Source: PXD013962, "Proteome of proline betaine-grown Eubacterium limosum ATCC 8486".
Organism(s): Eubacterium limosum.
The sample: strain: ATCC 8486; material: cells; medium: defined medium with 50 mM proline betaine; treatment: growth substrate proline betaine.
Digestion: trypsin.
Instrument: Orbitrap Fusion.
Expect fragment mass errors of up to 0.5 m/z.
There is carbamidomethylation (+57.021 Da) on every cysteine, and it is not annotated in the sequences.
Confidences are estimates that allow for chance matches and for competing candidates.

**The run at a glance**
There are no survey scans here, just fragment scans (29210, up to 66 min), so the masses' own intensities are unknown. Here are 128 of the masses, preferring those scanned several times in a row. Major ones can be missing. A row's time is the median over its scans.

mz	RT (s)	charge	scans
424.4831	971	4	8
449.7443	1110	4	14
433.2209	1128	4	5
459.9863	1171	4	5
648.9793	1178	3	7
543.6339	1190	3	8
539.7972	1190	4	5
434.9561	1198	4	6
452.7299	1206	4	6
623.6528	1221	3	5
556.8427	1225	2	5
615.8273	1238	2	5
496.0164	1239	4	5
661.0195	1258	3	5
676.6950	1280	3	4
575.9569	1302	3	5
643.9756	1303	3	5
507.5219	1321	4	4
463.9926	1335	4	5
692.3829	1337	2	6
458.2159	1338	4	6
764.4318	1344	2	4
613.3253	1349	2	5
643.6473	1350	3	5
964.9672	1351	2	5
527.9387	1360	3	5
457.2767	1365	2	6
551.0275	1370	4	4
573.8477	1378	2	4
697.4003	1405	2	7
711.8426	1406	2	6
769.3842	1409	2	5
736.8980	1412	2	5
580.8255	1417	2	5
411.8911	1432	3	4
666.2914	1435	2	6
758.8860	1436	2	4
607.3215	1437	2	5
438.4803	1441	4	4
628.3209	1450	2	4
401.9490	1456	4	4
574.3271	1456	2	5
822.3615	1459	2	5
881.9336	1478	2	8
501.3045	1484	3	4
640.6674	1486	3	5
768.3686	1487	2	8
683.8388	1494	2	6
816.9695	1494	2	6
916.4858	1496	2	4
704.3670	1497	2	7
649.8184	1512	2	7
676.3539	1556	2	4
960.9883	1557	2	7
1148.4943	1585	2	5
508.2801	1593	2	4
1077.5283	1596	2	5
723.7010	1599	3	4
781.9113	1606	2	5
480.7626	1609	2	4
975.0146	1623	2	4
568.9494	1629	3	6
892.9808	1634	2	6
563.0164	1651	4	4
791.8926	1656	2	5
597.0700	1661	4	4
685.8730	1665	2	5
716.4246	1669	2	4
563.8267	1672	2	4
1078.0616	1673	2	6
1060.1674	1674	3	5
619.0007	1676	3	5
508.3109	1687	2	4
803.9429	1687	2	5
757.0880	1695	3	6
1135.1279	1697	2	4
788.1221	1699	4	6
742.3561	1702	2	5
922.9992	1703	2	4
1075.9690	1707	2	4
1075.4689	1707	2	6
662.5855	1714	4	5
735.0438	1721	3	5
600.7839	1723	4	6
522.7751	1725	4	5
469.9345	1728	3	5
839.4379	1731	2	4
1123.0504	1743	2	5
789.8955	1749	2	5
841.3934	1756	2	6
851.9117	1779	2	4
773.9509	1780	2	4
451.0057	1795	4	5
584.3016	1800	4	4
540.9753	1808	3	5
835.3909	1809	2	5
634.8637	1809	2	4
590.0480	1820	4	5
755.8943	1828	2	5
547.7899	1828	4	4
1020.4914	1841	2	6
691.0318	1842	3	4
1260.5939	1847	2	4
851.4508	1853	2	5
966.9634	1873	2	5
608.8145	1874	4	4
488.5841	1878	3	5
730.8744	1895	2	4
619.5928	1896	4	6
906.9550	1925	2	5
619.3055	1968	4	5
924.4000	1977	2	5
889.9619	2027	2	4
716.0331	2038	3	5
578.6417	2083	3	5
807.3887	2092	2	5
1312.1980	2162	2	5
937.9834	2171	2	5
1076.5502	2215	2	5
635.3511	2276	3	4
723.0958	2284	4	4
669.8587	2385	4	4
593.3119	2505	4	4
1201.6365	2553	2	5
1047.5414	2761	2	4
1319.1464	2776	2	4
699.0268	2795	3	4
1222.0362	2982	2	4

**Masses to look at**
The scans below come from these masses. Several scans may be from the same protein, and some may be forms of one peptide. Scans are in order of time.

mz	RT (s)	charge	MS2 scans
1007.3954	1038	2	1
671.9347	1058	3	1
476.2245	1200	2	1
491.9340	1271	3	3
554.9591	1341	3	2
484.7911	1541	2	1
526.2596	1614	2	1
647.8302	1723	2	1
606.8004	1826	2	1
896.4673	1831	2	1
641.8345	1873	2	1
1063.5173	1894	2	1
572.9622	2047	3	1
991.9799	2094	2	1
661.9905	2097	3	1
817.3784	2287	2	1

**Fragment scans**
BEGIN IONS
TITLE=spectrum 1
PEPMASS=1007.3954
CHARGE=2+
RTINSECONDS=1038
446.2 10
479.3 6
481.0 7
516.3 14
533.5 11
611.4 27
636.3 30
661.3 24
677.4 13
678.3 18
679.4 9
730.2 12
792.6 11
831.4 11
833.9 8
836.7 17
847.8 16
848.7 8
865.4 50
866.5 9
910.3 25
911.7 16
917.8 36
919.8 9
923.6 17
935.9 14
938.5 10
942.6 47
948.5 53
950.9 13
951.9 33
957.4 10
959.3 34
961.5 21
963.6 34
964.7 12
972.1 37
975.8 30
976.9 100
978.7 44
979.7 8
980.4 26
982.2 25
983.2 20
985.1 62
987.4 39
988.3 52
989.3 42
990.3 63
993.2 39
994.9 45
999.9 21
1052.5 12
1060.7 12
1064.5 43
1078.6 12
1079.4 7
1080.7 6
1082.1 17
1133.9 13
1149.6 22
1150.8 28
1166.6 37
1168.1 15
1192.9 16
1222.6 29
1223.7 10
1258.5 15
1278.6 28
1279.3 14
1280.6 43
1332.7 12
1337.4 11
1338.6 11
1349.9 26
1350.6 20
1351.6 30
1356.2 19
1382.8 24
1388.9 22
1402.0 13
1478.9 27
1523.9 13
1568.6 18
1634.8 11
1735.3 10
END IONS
Top candidate: YADEGEAEADDGNSGSQGNK [0.99]
Matched peaks:
446.2 y4
479.3 b4
516.3 y5-NH3
533.5 y5
677.4 y7
865.4 b8
866.5 b8 iso1
963.6 y10
964.7 y10 iso1
1078.6 y11
1079.4 y11 iso1
1149.6 y12
1166.6 b11
1278.6 y13
1332.7 y14-NH3
1337.4 b13
1338.6 b13 iso1
1349.9 y14
1478.9 y15
1568.6 b16

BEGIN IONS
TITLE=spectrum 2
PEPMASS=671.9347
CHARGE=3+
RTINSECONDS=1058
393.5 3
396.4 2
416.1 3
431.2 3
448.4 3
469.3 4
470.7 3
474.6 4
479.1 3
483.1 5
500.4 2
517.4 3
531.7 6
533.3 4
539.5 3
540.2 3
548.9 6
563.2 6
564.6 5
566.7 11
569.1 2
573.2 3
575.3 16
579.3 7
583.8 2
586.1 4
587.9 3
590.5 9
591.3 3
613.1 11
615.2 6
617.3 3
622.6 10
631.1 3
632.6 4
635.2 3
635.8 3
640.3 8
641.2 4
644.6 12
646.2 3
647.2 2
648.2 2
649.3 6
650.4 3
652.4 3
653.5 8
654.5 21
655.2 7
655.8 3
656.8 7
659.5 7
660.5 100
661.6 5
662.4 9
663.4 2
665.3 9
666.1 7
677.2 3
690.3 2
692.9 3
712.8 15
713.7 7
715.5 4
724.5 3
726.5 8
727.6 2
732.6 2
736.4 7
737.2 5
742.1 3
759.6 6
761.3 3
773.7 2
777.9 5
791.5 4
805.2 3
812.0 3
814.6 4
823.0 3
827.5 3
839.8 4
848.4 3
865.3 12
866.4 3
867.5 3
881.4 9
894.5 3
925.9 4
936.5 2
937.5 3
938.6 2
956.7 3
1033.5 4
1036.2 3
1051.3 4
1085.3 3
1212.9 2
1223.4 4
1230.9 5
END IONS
Top candidate: YADEGEAEADDGNSGSQGNK [0.99]
Matched peaks:
533.3 y5
566.7 y12-H2O++ or y12-NH3++
575.3 y12++
590.5 y6
660.5 b13-H2O++
665.3 b6
712.8 b14++
736.4 b7
791.5 y8
848.4 y9
865.3 b8
866.4 b8 iso1
881.4 y18-H2O++
936.5 b9
1223.4 b12

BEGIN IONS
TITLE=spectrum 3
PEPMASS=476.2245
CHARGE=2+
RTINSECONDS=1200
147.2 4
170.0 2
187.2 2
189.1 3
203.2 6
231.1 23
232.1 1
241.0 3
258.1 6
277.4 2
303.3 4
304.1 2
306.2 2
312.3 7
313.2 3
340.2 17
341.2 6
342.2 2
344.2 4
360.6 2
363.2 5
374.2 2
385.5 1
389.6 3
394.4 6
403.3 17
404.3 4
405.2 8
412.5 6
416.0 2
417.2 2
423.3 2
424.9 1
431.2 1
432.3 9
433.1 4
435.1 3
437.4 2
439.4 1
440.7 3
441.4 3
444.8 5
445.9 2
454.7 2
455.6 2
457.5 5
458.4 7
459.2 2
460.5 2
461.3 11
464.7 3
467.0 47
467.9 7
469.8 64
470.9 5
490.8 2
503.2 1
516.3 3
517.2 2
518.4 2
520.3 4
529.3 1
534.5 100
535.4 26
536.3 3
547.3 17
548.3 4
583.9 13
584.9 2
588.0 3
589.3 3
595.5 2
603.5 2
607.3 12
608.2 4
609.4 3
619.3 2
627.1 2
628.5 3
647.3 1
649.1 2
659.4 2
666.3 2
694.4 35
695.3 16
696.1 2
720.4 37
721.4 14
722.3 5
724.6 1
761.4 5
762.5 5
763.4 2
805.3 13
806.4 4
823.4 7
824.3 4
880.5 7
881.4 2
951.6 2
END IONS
Top candidate: AGEFDEGVK [0.99]
Matched peaks:
147.2 y1
258.1 b3
303.3 y3
403.3 y7-H2O++
405.2 b4
432.3 y4
467.0 precursor-H2O++
520.3 b5
547.3 y5
548.3 y5 iso1
694.4 y6
695.3 y6 iso1
805.3 b8
823.4 y7
824.3 y7 iso1
880.5 y8
881.4 y8 iso1

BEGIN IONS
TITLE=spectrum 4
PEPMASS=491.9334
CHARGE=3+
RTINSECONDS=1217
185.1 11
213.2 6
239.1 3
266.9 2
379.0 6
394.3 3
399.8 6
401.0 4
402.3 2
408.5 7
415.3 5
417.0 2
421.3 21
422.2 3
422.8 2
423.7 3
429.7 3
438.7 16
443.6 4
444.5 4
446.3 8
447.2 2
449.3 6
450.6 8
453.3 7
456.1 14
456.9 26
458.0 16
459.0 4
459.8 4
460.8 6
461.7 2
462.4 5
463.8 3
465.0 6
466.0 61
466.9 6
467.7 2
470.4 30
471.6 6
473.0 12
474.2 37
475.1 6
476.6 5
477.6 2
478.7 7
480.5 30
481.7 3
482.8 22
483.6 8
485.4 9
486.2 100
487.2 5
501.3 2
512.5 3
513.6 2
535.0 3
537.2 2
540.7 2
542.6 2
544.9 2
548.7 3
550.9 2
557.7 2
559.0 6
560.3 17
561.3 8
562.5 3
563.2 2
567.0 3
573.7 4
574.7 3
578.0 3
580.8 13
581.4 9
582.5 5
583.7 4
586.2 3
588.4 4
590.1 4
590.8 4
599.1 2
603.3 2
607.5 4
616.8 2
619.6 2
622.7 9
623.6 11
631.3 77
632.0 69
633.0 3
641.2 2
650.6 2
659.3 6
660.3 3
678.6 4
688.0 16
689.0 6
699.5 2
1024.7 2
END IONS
Top candidate: VLTHINHVSYYK [0.99]
Matched peaks:
185.1 a2
213.2 b2
421.3 y10+++
456.1 y7++ or y3-NH3
473.0 y3
486.2 precursor-H2O+++
560.3 y4
561.3 y4 iso1
580.8 y9++
631.3 y10++
659.3 y5
660.3 y5 iso1
688.0 y11++

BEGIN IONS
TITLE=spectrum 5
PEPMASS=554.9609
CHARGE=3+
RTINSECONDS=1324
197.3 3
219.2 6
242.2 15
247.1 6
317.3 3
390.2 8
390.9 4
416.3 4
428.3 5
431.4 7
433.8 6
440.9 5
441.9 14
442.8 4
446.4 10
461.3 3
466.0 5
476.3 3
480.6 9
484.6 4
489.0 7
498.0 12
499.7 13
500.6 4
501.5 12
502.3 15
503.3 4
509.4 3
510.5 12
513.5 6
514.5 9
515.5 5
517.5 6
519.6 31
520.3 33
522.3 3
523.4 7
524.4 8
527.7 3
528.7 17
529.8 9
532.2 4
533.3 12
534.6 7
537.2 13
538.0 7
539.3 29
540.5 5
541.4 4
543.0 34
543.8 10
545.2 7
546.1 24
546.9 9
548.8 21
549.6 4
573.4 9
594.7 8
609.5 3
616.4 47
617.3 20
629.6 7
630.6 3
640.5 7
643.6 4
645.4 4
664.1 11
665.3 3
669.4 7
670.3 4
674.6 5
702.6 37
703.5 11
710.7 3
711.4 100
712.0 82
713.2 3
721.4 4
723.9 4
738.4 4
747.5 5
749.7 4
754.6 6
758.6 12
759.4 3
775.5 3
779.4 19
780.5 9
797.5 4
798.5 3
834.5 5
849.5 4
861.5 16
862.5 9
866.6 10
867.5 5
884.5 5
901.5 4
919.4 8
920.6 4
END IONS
Top candidate: IKPGSADQSYGIEVAK [0.99]
Matched peaks:
242.2 b2
317.3 y3
390.2 y7++ or b8-H2O++
446.4 y4
498.0 y9++
616.4 y6
617.3 y6 iso1
669.4 b7
670.3 b7 iso1
702.6 y14-H2O++
711.4 y14++
779.4 y7
780.5 y7 iso1
797.5 b8
866.6 y8
867.5 y8 iso1
884.5 b9

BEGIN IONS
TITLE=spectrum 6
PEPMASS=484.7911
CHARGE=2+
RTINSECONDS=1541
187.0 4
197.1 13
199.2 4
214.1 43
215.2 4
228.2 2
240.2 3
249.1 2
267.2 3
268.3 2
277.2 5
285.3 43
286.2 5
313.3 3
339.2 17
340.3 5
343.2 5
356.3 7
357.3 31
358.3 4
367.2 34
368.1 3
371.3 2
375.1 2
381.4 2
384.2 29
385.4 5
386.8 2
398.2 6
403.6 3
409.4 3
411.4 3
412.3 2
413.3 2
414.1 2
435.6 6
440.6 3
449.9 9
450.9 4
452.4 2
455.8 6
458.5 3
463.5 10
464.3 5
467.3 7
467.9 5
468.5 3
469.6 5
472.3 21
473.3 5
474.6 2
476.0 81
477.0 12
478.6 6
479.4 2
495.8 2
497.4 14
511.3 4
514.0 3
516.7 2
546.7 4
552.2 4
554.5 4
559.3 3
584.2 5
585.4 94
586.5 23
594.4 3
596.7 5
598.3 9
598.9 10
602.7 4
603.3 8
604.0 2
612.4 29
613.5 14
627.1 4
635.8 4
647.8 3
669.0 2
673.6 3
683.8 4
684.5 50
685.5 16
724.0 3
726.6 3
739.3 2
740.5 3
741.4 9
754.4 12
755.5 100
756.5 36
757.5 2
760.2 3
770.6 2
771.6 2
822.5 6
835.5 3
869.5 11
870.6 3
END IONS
Top candidate: VNAVLDPLK [0.99]
Matched peaks:
197.1 b2-NH3
214.1 b2
267.2 b3-H2O
285.3 b3
339.2 y3-H2O
357.3 y3
358.3 y3 iso1
367.2 b4-NH3
368.1 b4-NH3 iso1
384.2 b4
385.4 b4 iso1
472.3 y4
473.3 y4 iso1
476.0 precursor-H2O++
497.4 b5
585.4 y5
586.5 y5 iso1
594.4 b6-H2O
612.4 b6
613.5 b6 iso1
684.5 y6
685.5 y6 iso1
755.5 y7
756.5 y7 iso1
822.5 b8
869.5 y8
870.6 y8 iso1

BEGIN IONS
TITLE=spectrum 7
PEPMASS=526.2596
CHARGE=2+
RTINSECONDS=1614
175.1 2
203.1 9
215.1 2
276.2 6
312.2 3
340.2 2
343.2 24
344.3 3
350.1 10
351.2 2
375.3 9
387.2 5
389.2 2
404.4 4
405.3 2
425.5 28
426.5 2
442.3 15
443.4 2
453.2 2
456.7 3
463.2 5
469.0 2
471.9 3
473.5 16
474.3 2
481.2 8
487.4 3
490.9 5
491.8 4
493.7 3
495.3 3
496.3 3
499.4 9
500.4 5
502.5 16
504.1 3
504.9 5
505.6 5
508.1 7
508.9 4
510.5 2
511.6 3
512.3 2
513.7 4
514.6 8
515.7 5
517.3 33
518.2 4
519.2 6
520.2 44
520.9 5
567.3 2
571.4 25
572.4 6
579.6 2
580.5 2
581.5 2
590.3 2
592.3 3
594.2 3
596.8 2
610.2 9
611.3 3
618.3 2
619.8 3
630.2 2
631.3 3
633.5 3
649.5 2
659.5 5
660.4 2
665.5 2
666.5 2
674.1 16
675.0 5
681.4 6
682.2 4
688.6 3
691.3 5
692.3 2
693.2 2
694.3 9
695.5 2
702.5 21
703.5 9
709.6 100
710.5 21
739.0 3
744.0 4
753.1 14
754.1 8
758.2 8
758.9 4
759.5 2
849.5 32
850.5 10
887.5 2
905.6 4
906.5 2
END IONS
Top candidate: SDFMEVPVK [0.99]
Matched peaks:
203.1 b2
343.2 y3
350.1 b3
351.2 b3 iso1
425.5 y7++
442.3 y4
443.4 y4 iso1
463.2 b4-H2O
481.2 b4
517.3 precursor-H2O++
571.4 y5
572.4 y5 iso1
592.3 b5-H2O
610.2 b5
611.3 b5 iso1
691.3 b6-H2O
692.3 b6-H2O iso1
702.5 y6
703.5 y6 iso1
849.5 y7
850.5 y7 iso1

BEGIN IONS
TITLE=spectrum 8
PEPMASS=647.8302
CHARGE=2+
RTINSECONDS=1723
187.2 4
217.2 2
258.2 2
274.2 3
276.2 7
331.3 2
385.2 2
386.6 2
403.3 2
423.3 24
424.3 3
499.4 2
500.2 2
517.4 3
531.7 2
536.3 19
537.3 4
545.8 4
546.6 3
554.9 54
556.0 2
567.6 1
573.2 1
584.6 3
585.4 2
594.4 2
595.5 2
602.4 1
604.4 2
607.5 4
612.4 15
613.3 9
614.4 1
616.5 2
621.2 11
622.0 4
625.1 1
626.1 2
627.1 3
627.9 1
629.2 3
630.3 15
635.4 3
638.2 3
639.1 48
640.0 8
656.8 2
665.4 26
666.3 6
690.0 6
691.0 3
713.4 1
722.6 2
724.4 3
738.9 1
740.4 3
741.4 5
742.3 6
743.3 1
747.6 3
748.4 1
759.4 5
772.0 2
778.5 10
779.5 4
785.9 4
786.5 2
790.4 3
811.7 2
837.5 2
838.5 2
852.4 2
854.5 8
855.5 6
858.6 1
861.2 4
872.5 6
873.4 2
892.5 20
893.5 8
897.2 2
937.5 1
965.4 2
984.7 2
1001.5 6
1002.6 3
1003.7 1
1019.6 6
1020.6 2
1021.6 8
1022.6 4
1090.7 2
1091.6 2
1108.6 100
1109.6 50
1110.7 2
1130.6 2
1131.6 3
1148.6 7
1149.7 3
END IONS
Top candidate: SVSENLELFEK [0.99]
Matched peaks:
187.2 b2
258.2 y2-H2O
274.2 b3
276.2 y2
385.2 b4-H2O
423.3 y3
424.3 y3 iso1
517.4 b5
536.3 y4
537.3 y4 iso1
554.9 y9++
612.4 b6-H2O
630.3 b6
639.1 precursor-H2O++
665.4 y5
666.3 y5 iso1
741.4 b7-H2O
742.3 b7-NH3
743.3 b7-NH3 iso1
759.4 b7
778.5 y6
779.5 y6 iso1
854.5 b8-H2O
872.5 b8
873.4 b8 iso1
892.5 y7
893.5 y7 iso1
1001.5 b9-H2O
1019.6 b9
1020.6 b9 iso1
1021.6 y8
1022.6 y8 iso1
1090.7 y9-H2O
1108.6 y9
1109.6 y9 iso1
1130.6 b10-H2O
1131.6 b10-NH3
1148.6 b10
1149.7 b10 iso1

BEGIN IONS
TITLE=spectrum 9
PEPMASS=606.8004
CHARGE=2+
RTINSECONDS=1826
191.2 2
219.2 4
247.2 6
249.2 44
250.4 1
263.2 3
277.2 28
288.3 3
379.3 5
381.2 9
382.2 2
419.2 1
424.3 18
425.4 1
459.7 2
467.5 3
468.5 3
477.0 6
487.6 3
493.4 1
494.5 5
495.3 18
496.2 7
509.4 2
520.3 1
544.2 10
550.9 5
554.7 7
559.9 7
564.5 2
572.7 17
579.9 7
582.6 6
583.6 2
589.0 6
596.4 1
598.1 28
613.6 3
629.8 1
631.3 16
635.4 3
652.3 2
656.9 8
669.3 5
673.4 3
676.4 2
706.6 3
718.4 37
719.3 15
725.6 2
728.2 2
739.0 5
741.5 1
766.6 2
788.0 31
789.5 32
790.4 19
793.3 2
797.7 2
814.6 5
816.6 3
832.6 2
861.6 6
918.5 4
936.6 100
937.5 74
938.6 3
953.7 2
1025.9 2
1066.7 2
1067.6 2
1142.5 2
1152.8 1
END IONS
Top candidate: LYFASSYFSK [0.99]
Matched peaks:
249.2 a2
277.2 b2
381.2 y3
382.2 y3 iso1
424.3 b3
425.4 b3 iso1
495.3 b4
496.2 b4 iso1
544.2 y4
564.5 b5-H2O
598.1 precursor-H2O++
631.3 y5
669.3 b6
718.4 y6
719.3 y6 iso1
789.5 y7
790.4 y7 iso1
814.6 b7-H2O
918.5 y8-H2O
936.6 y8
937.5 y8 iso1

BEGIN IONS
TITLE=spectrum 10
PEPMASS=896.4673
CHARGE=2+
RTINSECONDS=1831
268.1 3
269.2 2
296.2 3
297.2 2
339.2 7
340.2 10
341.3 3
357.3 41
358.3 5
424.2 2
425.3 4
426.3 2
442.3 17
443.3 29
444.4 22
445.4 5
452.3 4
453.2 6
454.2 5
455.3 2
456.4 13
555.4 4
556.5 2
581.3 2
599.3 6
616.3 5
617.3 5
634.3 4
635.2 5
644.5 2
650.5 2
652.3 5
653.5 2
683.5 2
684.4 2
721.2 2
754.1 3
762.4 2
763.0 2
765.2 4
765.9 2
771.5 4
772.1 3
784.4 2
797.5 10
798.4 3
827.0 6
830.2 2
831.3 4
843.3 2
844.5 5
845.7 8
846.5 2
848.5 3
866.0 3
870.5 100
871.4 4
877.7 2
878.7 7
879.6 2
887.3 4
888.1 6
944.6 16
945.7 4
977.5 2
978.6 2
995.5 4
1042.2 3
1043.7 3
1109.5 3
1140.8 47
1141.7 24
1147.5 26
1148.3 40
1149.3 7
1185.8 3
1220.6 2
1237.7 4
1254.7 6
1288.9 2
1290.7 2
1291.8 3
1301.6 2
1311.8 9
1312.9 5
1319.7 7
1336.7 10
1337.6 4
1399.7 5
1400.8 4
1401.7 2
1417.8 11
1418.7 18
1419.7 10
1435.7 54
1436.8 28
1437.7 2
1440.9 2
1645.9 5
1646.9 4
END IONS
Top candidate: YSTEGNPVFNQVVPLK [0.99]
Matched peaks:
339.2 y3-H2O
340.2 y3-NH3
357.3 y3
358.3 y3 iso1
453.2 a4
456.4 y4
555.4 y5
556.5 y5 iso1
634.3 b6-H2O
635.2 b6-NH3
652.3 b6
653.5 b6 iso1
683.5 y6
721.2 y13++
771.5 y14++
797.5 y7
798.4 y7 iso1
848.5 b8
944.6 y8
945.7 y8 iso1
977.5 b9-H2O
978.6 b9-NH3
995.5 b9
1043.7 y9
1109.5 b10
1140.8 y10
1141.7 y10 iso1
1220.6 b11-NH3
1254.7 y11
1311.8 y12
1312.9 y12 iso1
1319.7 b12-NH3
1336.7 b12
1337.6 b12 iso1
1417.8 b13-H2O
1418.7 b13-NH3
1419.7 b13-NH3 iso1
1435.7 b13
1436.8 b13 iso1
1440.9 y13
1645.9 b15
1646.9 b15 iso1

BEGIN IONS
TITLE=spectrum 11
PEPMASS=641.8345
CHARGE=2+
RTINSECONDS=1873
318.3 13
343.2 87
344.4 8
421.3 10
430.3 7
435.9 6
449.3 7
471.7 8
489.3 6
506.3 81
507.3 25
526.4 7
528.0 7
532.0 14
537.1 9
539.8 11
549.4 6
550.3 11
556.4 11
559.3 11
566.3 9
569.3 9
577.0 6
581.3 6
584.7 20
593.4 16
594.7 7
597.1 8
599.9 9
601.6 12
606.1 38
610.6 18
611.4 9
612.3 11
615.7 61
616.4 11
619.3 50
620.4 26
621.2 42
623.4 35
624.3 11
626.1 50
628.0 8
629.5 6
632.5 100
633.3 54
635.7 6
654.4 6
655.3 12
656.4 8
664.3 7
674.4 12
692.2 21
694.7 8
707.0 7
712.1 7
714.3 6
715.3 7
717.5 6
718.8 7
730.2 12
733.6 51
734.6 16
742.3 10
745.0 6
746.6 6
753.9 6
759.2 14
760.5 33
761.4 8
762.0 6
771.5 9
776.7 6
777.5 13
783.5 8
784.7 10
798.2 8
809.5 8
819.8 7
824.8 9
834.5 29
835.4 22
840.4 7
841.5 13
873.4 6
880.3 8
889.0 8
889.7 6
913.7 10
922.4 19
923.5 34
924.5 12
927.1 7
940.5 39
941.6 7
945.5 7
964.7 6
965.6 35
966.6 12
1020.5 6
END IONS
Top candidate: FGIMTNLYPAR [0.99]
Matched peaks:
318.3 b3
343.2 y3
421.3 a4
449.3 b4
489.3 y4-NH3
506.3 y4
507.3 y4 iso1
550.3 b5
619.3 y5
620.4 y5 iso1
632.5 precursor-H2O++
664.3 b6
733.6 y6
734.6 y6 iso1
777.5 b7
834.5 y7
940.5 b8
941.6 b8 iso1
965.6 y8
966.6 y8 iso1
1020.5 b9-NH3

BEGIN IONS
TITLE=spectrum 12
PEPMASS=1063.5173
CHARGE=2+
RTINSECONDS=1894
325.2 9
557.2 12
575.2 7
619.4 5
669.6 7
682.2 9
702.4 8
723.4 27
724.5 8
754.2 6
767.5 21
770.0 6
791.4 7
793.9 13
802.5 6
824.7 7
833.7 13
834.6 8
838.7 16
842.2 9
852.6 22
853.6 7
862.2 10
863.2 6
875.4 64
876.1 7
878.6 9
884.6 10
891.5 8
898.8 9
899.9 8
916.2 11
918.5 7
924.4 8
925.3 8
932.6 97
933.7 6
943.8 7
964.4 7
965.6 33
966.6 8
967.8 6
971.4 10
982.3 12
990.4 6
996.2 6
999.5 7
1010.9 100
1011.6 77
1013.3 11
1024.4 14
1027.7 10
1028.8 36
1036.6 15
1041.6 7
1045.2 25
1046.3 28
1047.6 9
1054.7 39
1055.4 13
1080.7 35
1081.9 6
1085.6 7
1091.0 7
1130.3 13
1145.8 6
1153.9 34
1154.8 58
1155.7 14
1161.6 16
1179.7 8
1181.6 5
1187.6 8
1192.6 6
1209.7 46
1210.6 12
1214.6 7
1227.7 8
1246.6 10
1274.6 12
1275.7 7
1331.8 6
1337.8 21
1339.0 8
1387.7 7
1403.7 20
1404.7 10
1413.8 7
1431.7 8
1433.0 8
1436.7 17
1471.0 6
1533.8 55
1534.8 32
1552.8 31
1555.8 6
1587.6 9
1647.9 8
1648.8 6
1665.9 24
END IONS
Top candidate: FDDTNPVKEDIEYVNSIK [0.99]
Matched peaks:
575.2 b5-H2O
669.6 y11++
702.4 b12++
723.4 y6
724.5 y6 iso1
767.5 y13++
833.7 b14++
852.6 y7
853.6 y7 iso1
875.4 y15++
932.6 y16++
965.6 y8
966.6 y8 iso1
1054.7 precursor-H2O++
1080.7 y9
1081.9 y9 iso1
1161.6 b10
1192.6 y10-NH3
1209.7 y10
1210.6 y10 iso1
1246.6 a11
1274.6 b11
1275.7 b11 iso1
1337.8 y11
1339.0 y11 iso1
1403.7 b12
1404.7 b12 iso1
1436.7 y12
1533.8 y13
1534.8 y13 iso1
1647.9 y14 or b14-H2O
1665.9 b14

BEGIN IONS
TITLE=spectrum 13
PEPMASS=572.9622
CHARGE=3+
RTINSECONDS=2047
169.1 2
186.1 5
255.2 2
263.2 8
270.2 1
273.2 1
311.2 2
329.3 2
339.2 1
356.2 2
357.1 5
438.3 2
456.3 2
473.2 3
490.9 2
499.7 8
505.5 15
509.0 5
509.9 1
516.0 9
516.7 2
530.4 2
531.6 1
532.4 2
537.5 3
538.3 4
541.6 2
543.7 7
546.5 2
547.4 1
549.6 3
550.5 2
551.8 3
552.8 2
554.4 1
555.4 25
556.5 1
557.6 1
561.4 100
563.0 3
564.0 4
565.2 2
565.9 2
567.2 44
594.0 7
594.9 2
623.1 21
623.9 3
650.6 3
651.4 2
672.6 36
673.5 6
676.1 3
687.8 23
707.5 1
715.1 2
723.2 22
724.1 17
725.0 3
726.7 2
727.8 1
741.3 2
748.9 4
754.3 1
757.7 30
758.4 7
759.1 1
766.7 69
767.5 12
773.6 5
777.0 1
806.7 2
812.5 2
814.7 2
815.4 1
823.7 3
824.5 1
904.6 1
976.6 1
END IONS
Top candidate: ANSTVDIAMLEHFIR [0.99]
Matched peaks:
186.1 b2
357.1 b4-NH3
456.3 b5-NH3
499.7 b10-H2O++ or y8-H2O++
555.4 y4-NH3
556.5 y4-NH3 iso1
567.2 precursor-H2O+++
623.1 y10++
672.6 y11++
723.2 y12++
757.7 y13-H2O++
766.7 y13++
823.7 y14++

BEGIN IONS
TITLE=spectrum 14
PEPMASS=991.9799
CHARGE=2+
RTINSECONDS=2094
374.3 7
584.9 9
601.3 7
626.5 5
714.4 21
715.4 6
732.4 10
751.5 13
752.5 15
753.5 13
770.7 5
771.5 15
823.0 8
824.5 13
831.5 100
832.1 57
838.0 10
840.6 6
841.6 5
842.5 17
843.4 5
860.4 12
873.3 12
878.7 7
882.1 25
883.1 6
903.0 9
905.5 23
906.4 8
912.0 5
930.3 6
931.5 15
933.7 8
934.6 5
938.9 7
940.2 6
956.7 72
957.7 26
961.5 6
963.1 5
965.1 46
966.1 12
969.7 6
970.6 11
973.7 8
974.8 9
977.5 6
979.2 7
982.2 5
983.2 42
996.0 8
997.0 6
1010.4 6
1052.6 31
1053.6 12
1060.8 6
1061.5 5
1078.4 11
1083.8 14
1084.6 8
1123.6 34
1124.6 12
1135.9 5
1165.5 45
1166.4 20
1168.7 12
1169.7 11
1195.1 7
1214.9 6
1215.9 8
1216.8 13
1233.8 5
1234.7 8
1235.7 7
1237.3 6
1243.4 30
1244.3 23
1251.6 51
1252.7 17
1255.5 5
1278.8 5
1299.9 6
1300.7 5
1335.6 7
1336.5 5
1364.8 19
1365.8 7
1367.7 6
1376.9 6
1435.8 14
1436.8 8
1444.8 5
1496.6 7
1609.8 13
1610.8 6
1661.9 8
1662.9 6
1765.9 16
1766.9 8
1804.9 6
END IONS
Top candidate: GYTPEAIQAFCEEIGVAK [0.99]
Matched peaks:
374.3 y4
601.3 b6-H2O
626.5 y11++
714.4 b7-H2O
732.4 b7
831.5 y15++
842.5 b8-H2O
860.4 b8
882.1 y16++
905.5 y8
906.4 y8 iso1
931.5 b9
983.2 precursor-H2O++
1052.6 y9
1053.6 y9 iso1
1061.5 b10-NH3
1078.4 b10
1123.6 y10
1124.6 y10 iso1
1233.8 y11-H2O
1234.7 y11-NH3
1235.7 y11-NH3 iso1
1251.6 y11
1252.7 y11 iso1
1364.8 y12
1365.8 y12 iso1
1367.7 b12
1435.8 y13
1436.8 y13 iso1
1496.6 b13
1609.8 b14
1610.8 b14 iso1
1661.9 y15
1662.9 y15 iso1
1765.9 b16
1766.9 b16 iso1

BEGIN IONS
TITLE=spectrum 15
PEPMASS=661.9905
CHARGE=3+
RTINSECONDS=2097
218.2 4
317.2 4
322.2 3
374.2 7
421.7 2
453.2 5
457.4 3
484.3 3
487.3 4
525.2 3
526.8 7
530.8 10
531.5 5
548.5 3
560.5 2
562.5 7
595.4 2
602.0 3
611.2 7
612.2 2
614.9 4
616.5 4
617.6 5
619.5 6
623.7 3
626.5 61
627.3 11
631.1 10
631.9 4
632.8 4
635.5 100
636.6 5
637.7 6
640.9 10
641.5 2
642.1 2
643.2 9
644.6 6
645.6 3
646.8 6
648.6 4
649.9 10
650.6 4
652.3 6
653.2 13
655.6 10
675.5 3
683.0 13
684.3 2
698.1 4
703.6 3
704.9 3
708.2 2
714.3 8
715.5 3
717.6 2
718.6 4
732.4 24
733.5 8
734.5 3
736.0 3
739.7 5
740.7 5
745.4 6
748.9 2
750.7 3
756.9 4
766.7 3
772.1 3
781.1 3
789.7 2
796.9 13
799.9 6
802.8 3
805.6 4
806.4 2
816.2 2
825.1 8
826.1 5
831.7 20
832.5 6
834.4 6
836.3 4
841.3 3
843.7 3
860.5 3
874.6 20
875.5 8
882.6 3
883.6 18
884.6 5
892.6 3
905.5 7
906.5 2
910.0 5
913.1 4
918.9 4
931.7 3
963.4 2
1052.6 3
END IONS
Top candidate: GYTPEAIQAFCEEIGVAK picked at isotope +1 [0.99]
Matched peaks:
218.2 y2
317.2 y3
322.2 b3
374.2 y4
487.3 y5
530.8 b10-H2O++
616.5 y6
626.5 y11++
655.6 precursor-H2O+++
683.0 y12++
732.4 b7
733.5 b7 iso1
745.4 y7
831.7 y15++
860.5 b8
874.6 b16-H2O++
883.6 b16++
905.5 y8
906.5 y8 iso1
1052.6 y9

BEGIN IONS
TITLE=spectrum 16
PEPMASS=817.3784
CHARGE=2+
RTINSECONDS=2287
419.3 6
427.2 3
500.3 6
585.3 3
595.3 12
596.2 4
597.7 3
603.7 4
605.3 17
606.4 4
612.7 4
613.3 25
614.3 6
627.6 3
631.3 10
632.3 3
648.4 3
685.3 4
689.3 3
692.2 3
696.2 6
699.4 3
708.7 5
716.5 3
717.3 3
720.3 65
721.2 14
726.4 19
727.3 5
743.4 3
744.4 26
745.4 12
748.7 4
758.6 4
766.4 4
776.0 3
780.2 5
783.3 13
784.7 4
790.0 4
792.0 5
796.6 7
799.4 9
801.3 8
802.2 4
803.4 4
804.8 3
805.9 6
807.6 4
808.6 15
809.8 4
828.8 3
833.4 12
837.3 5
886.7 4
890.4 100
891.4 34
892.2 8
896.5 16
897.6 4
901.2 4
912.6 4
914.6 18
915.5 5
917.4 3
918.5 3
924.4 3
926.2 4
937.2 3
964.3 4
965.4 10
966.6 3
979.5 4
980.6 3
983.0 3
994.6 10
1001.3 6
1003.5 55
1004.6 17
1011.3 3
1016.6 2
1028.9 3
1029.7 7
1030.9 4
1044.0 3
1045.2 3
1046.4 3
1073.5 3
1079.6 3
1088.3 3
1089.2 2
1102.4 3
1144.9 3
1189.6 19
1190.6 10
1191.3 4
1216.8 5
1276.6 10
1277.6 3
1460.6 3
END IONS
Top candidate: EDLSWLGIDWEDR [0.99]
Matched peaks:
419.3 y3
427.2 b4-H2O
595.3 y9++
605.3 y4
606.4 y4 iso1
613.3 b5-H2O
631.3 b5
632.3 b5 iso1
720.3 y5
721.2 y5 iso1
726.4 b6-H2O
727.3 b6-H2O iso1
744.4 b6
745.4 b6 iso1
783.3 b7-H2O
801.3 b7
802.2 b7 iso1
808.6 precursor-H2O++
833.4 y6
890.4 y7
891.4 y7 iso1
896.5 b8-H2O
897.6 b8-H2O iso1
914.6 b8
915.5 b8 iso1
1003.5 y8
1004.6 y8 iso1
1189.6 y9
1190.6 y9 iso1
1276.6 y10
1277.6 y10 iso1

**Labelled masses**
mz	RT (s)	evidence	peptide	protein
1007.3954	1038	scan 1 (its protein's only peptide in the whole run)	YADEGEAEADDGNSGSQGNK	Uncharacterized protein (A0AAC9QUH6) (rests on one peptide)
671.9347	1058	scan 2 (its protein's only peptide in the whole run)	YADEGEAEADDGNSGSQGNK	Uncharacterized protein (A0AAC9QUH6) (rests on one peptide)
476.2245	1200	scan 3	AGEFDEGVK	Glutamine--tRNA ligase (A0ABT5UMG4)
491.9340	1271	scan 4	VLTHINHVSYYK	mutS
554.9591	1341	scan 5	IKPGSADQSYGIEVAK	mutS
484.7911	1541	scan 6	VNAVLDPLK	Glutamine--tRNA ligase (A0ABT5UMG4)
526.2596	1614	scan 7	SDFMEVPVK	Glutamine--tRNA ligase (A0ABT5UMG4)
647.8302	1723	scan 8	SVSENLELFEK	Glutamine--tRNA ligase (A0ABT5UMG4)
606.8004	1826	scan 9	LYFASSYFSK	Glutamine--tRNA ligase (A0ABT5UMG4)
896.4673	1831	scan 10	YSTEGNPVFNQVVPLK	Glutamine--tRNA ligase (A0ABT5UMG4)
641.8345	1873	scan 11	FGIMTNLYPAR	mutS
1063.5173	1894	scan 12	FDDTNPVKEDIEYVNSIK	Glutamine--tRNA ligase (A0ABT5UMG4)
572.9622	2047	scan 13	ANSTVDIAMLEHFIR	Glutamine--tRNA ligase (A0ABT5UMG4)
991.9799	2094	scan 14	GYTPEAIQAFCEEIGVAK	Glutamine--tRNA ligase (A0ABT5UMG4)
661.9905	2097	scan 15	GYTPEAIQAFCEEIGVAK picked at isotope +1	Glutamine--tRNA ligase (A0ABT5UMG4)
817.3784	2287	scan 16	EDLSWLGIDWEDR	Glutamine--tRNA ligase (A0ABT5UMG4)

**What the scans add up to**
- Scans 3, 6, 7, 8, 9, 10, 12, 13, 14, 15 and 16: 10 peptides of Glutamine--tRNA ligase (PTZ04_07340, A0ABT5UMG4). These scans cover residues 66-106, 150-160, 163-171, 303-335, 345-353, 394-402 and 534-549 of its 556 residues.
- Scans 4, 5 and 11: 3 peptides of DNA mismatch repair protein MutS (mutS, A0AAC9QX20). These scans cover residues 194-204, 253-264 and 772-787 of its 877 residues.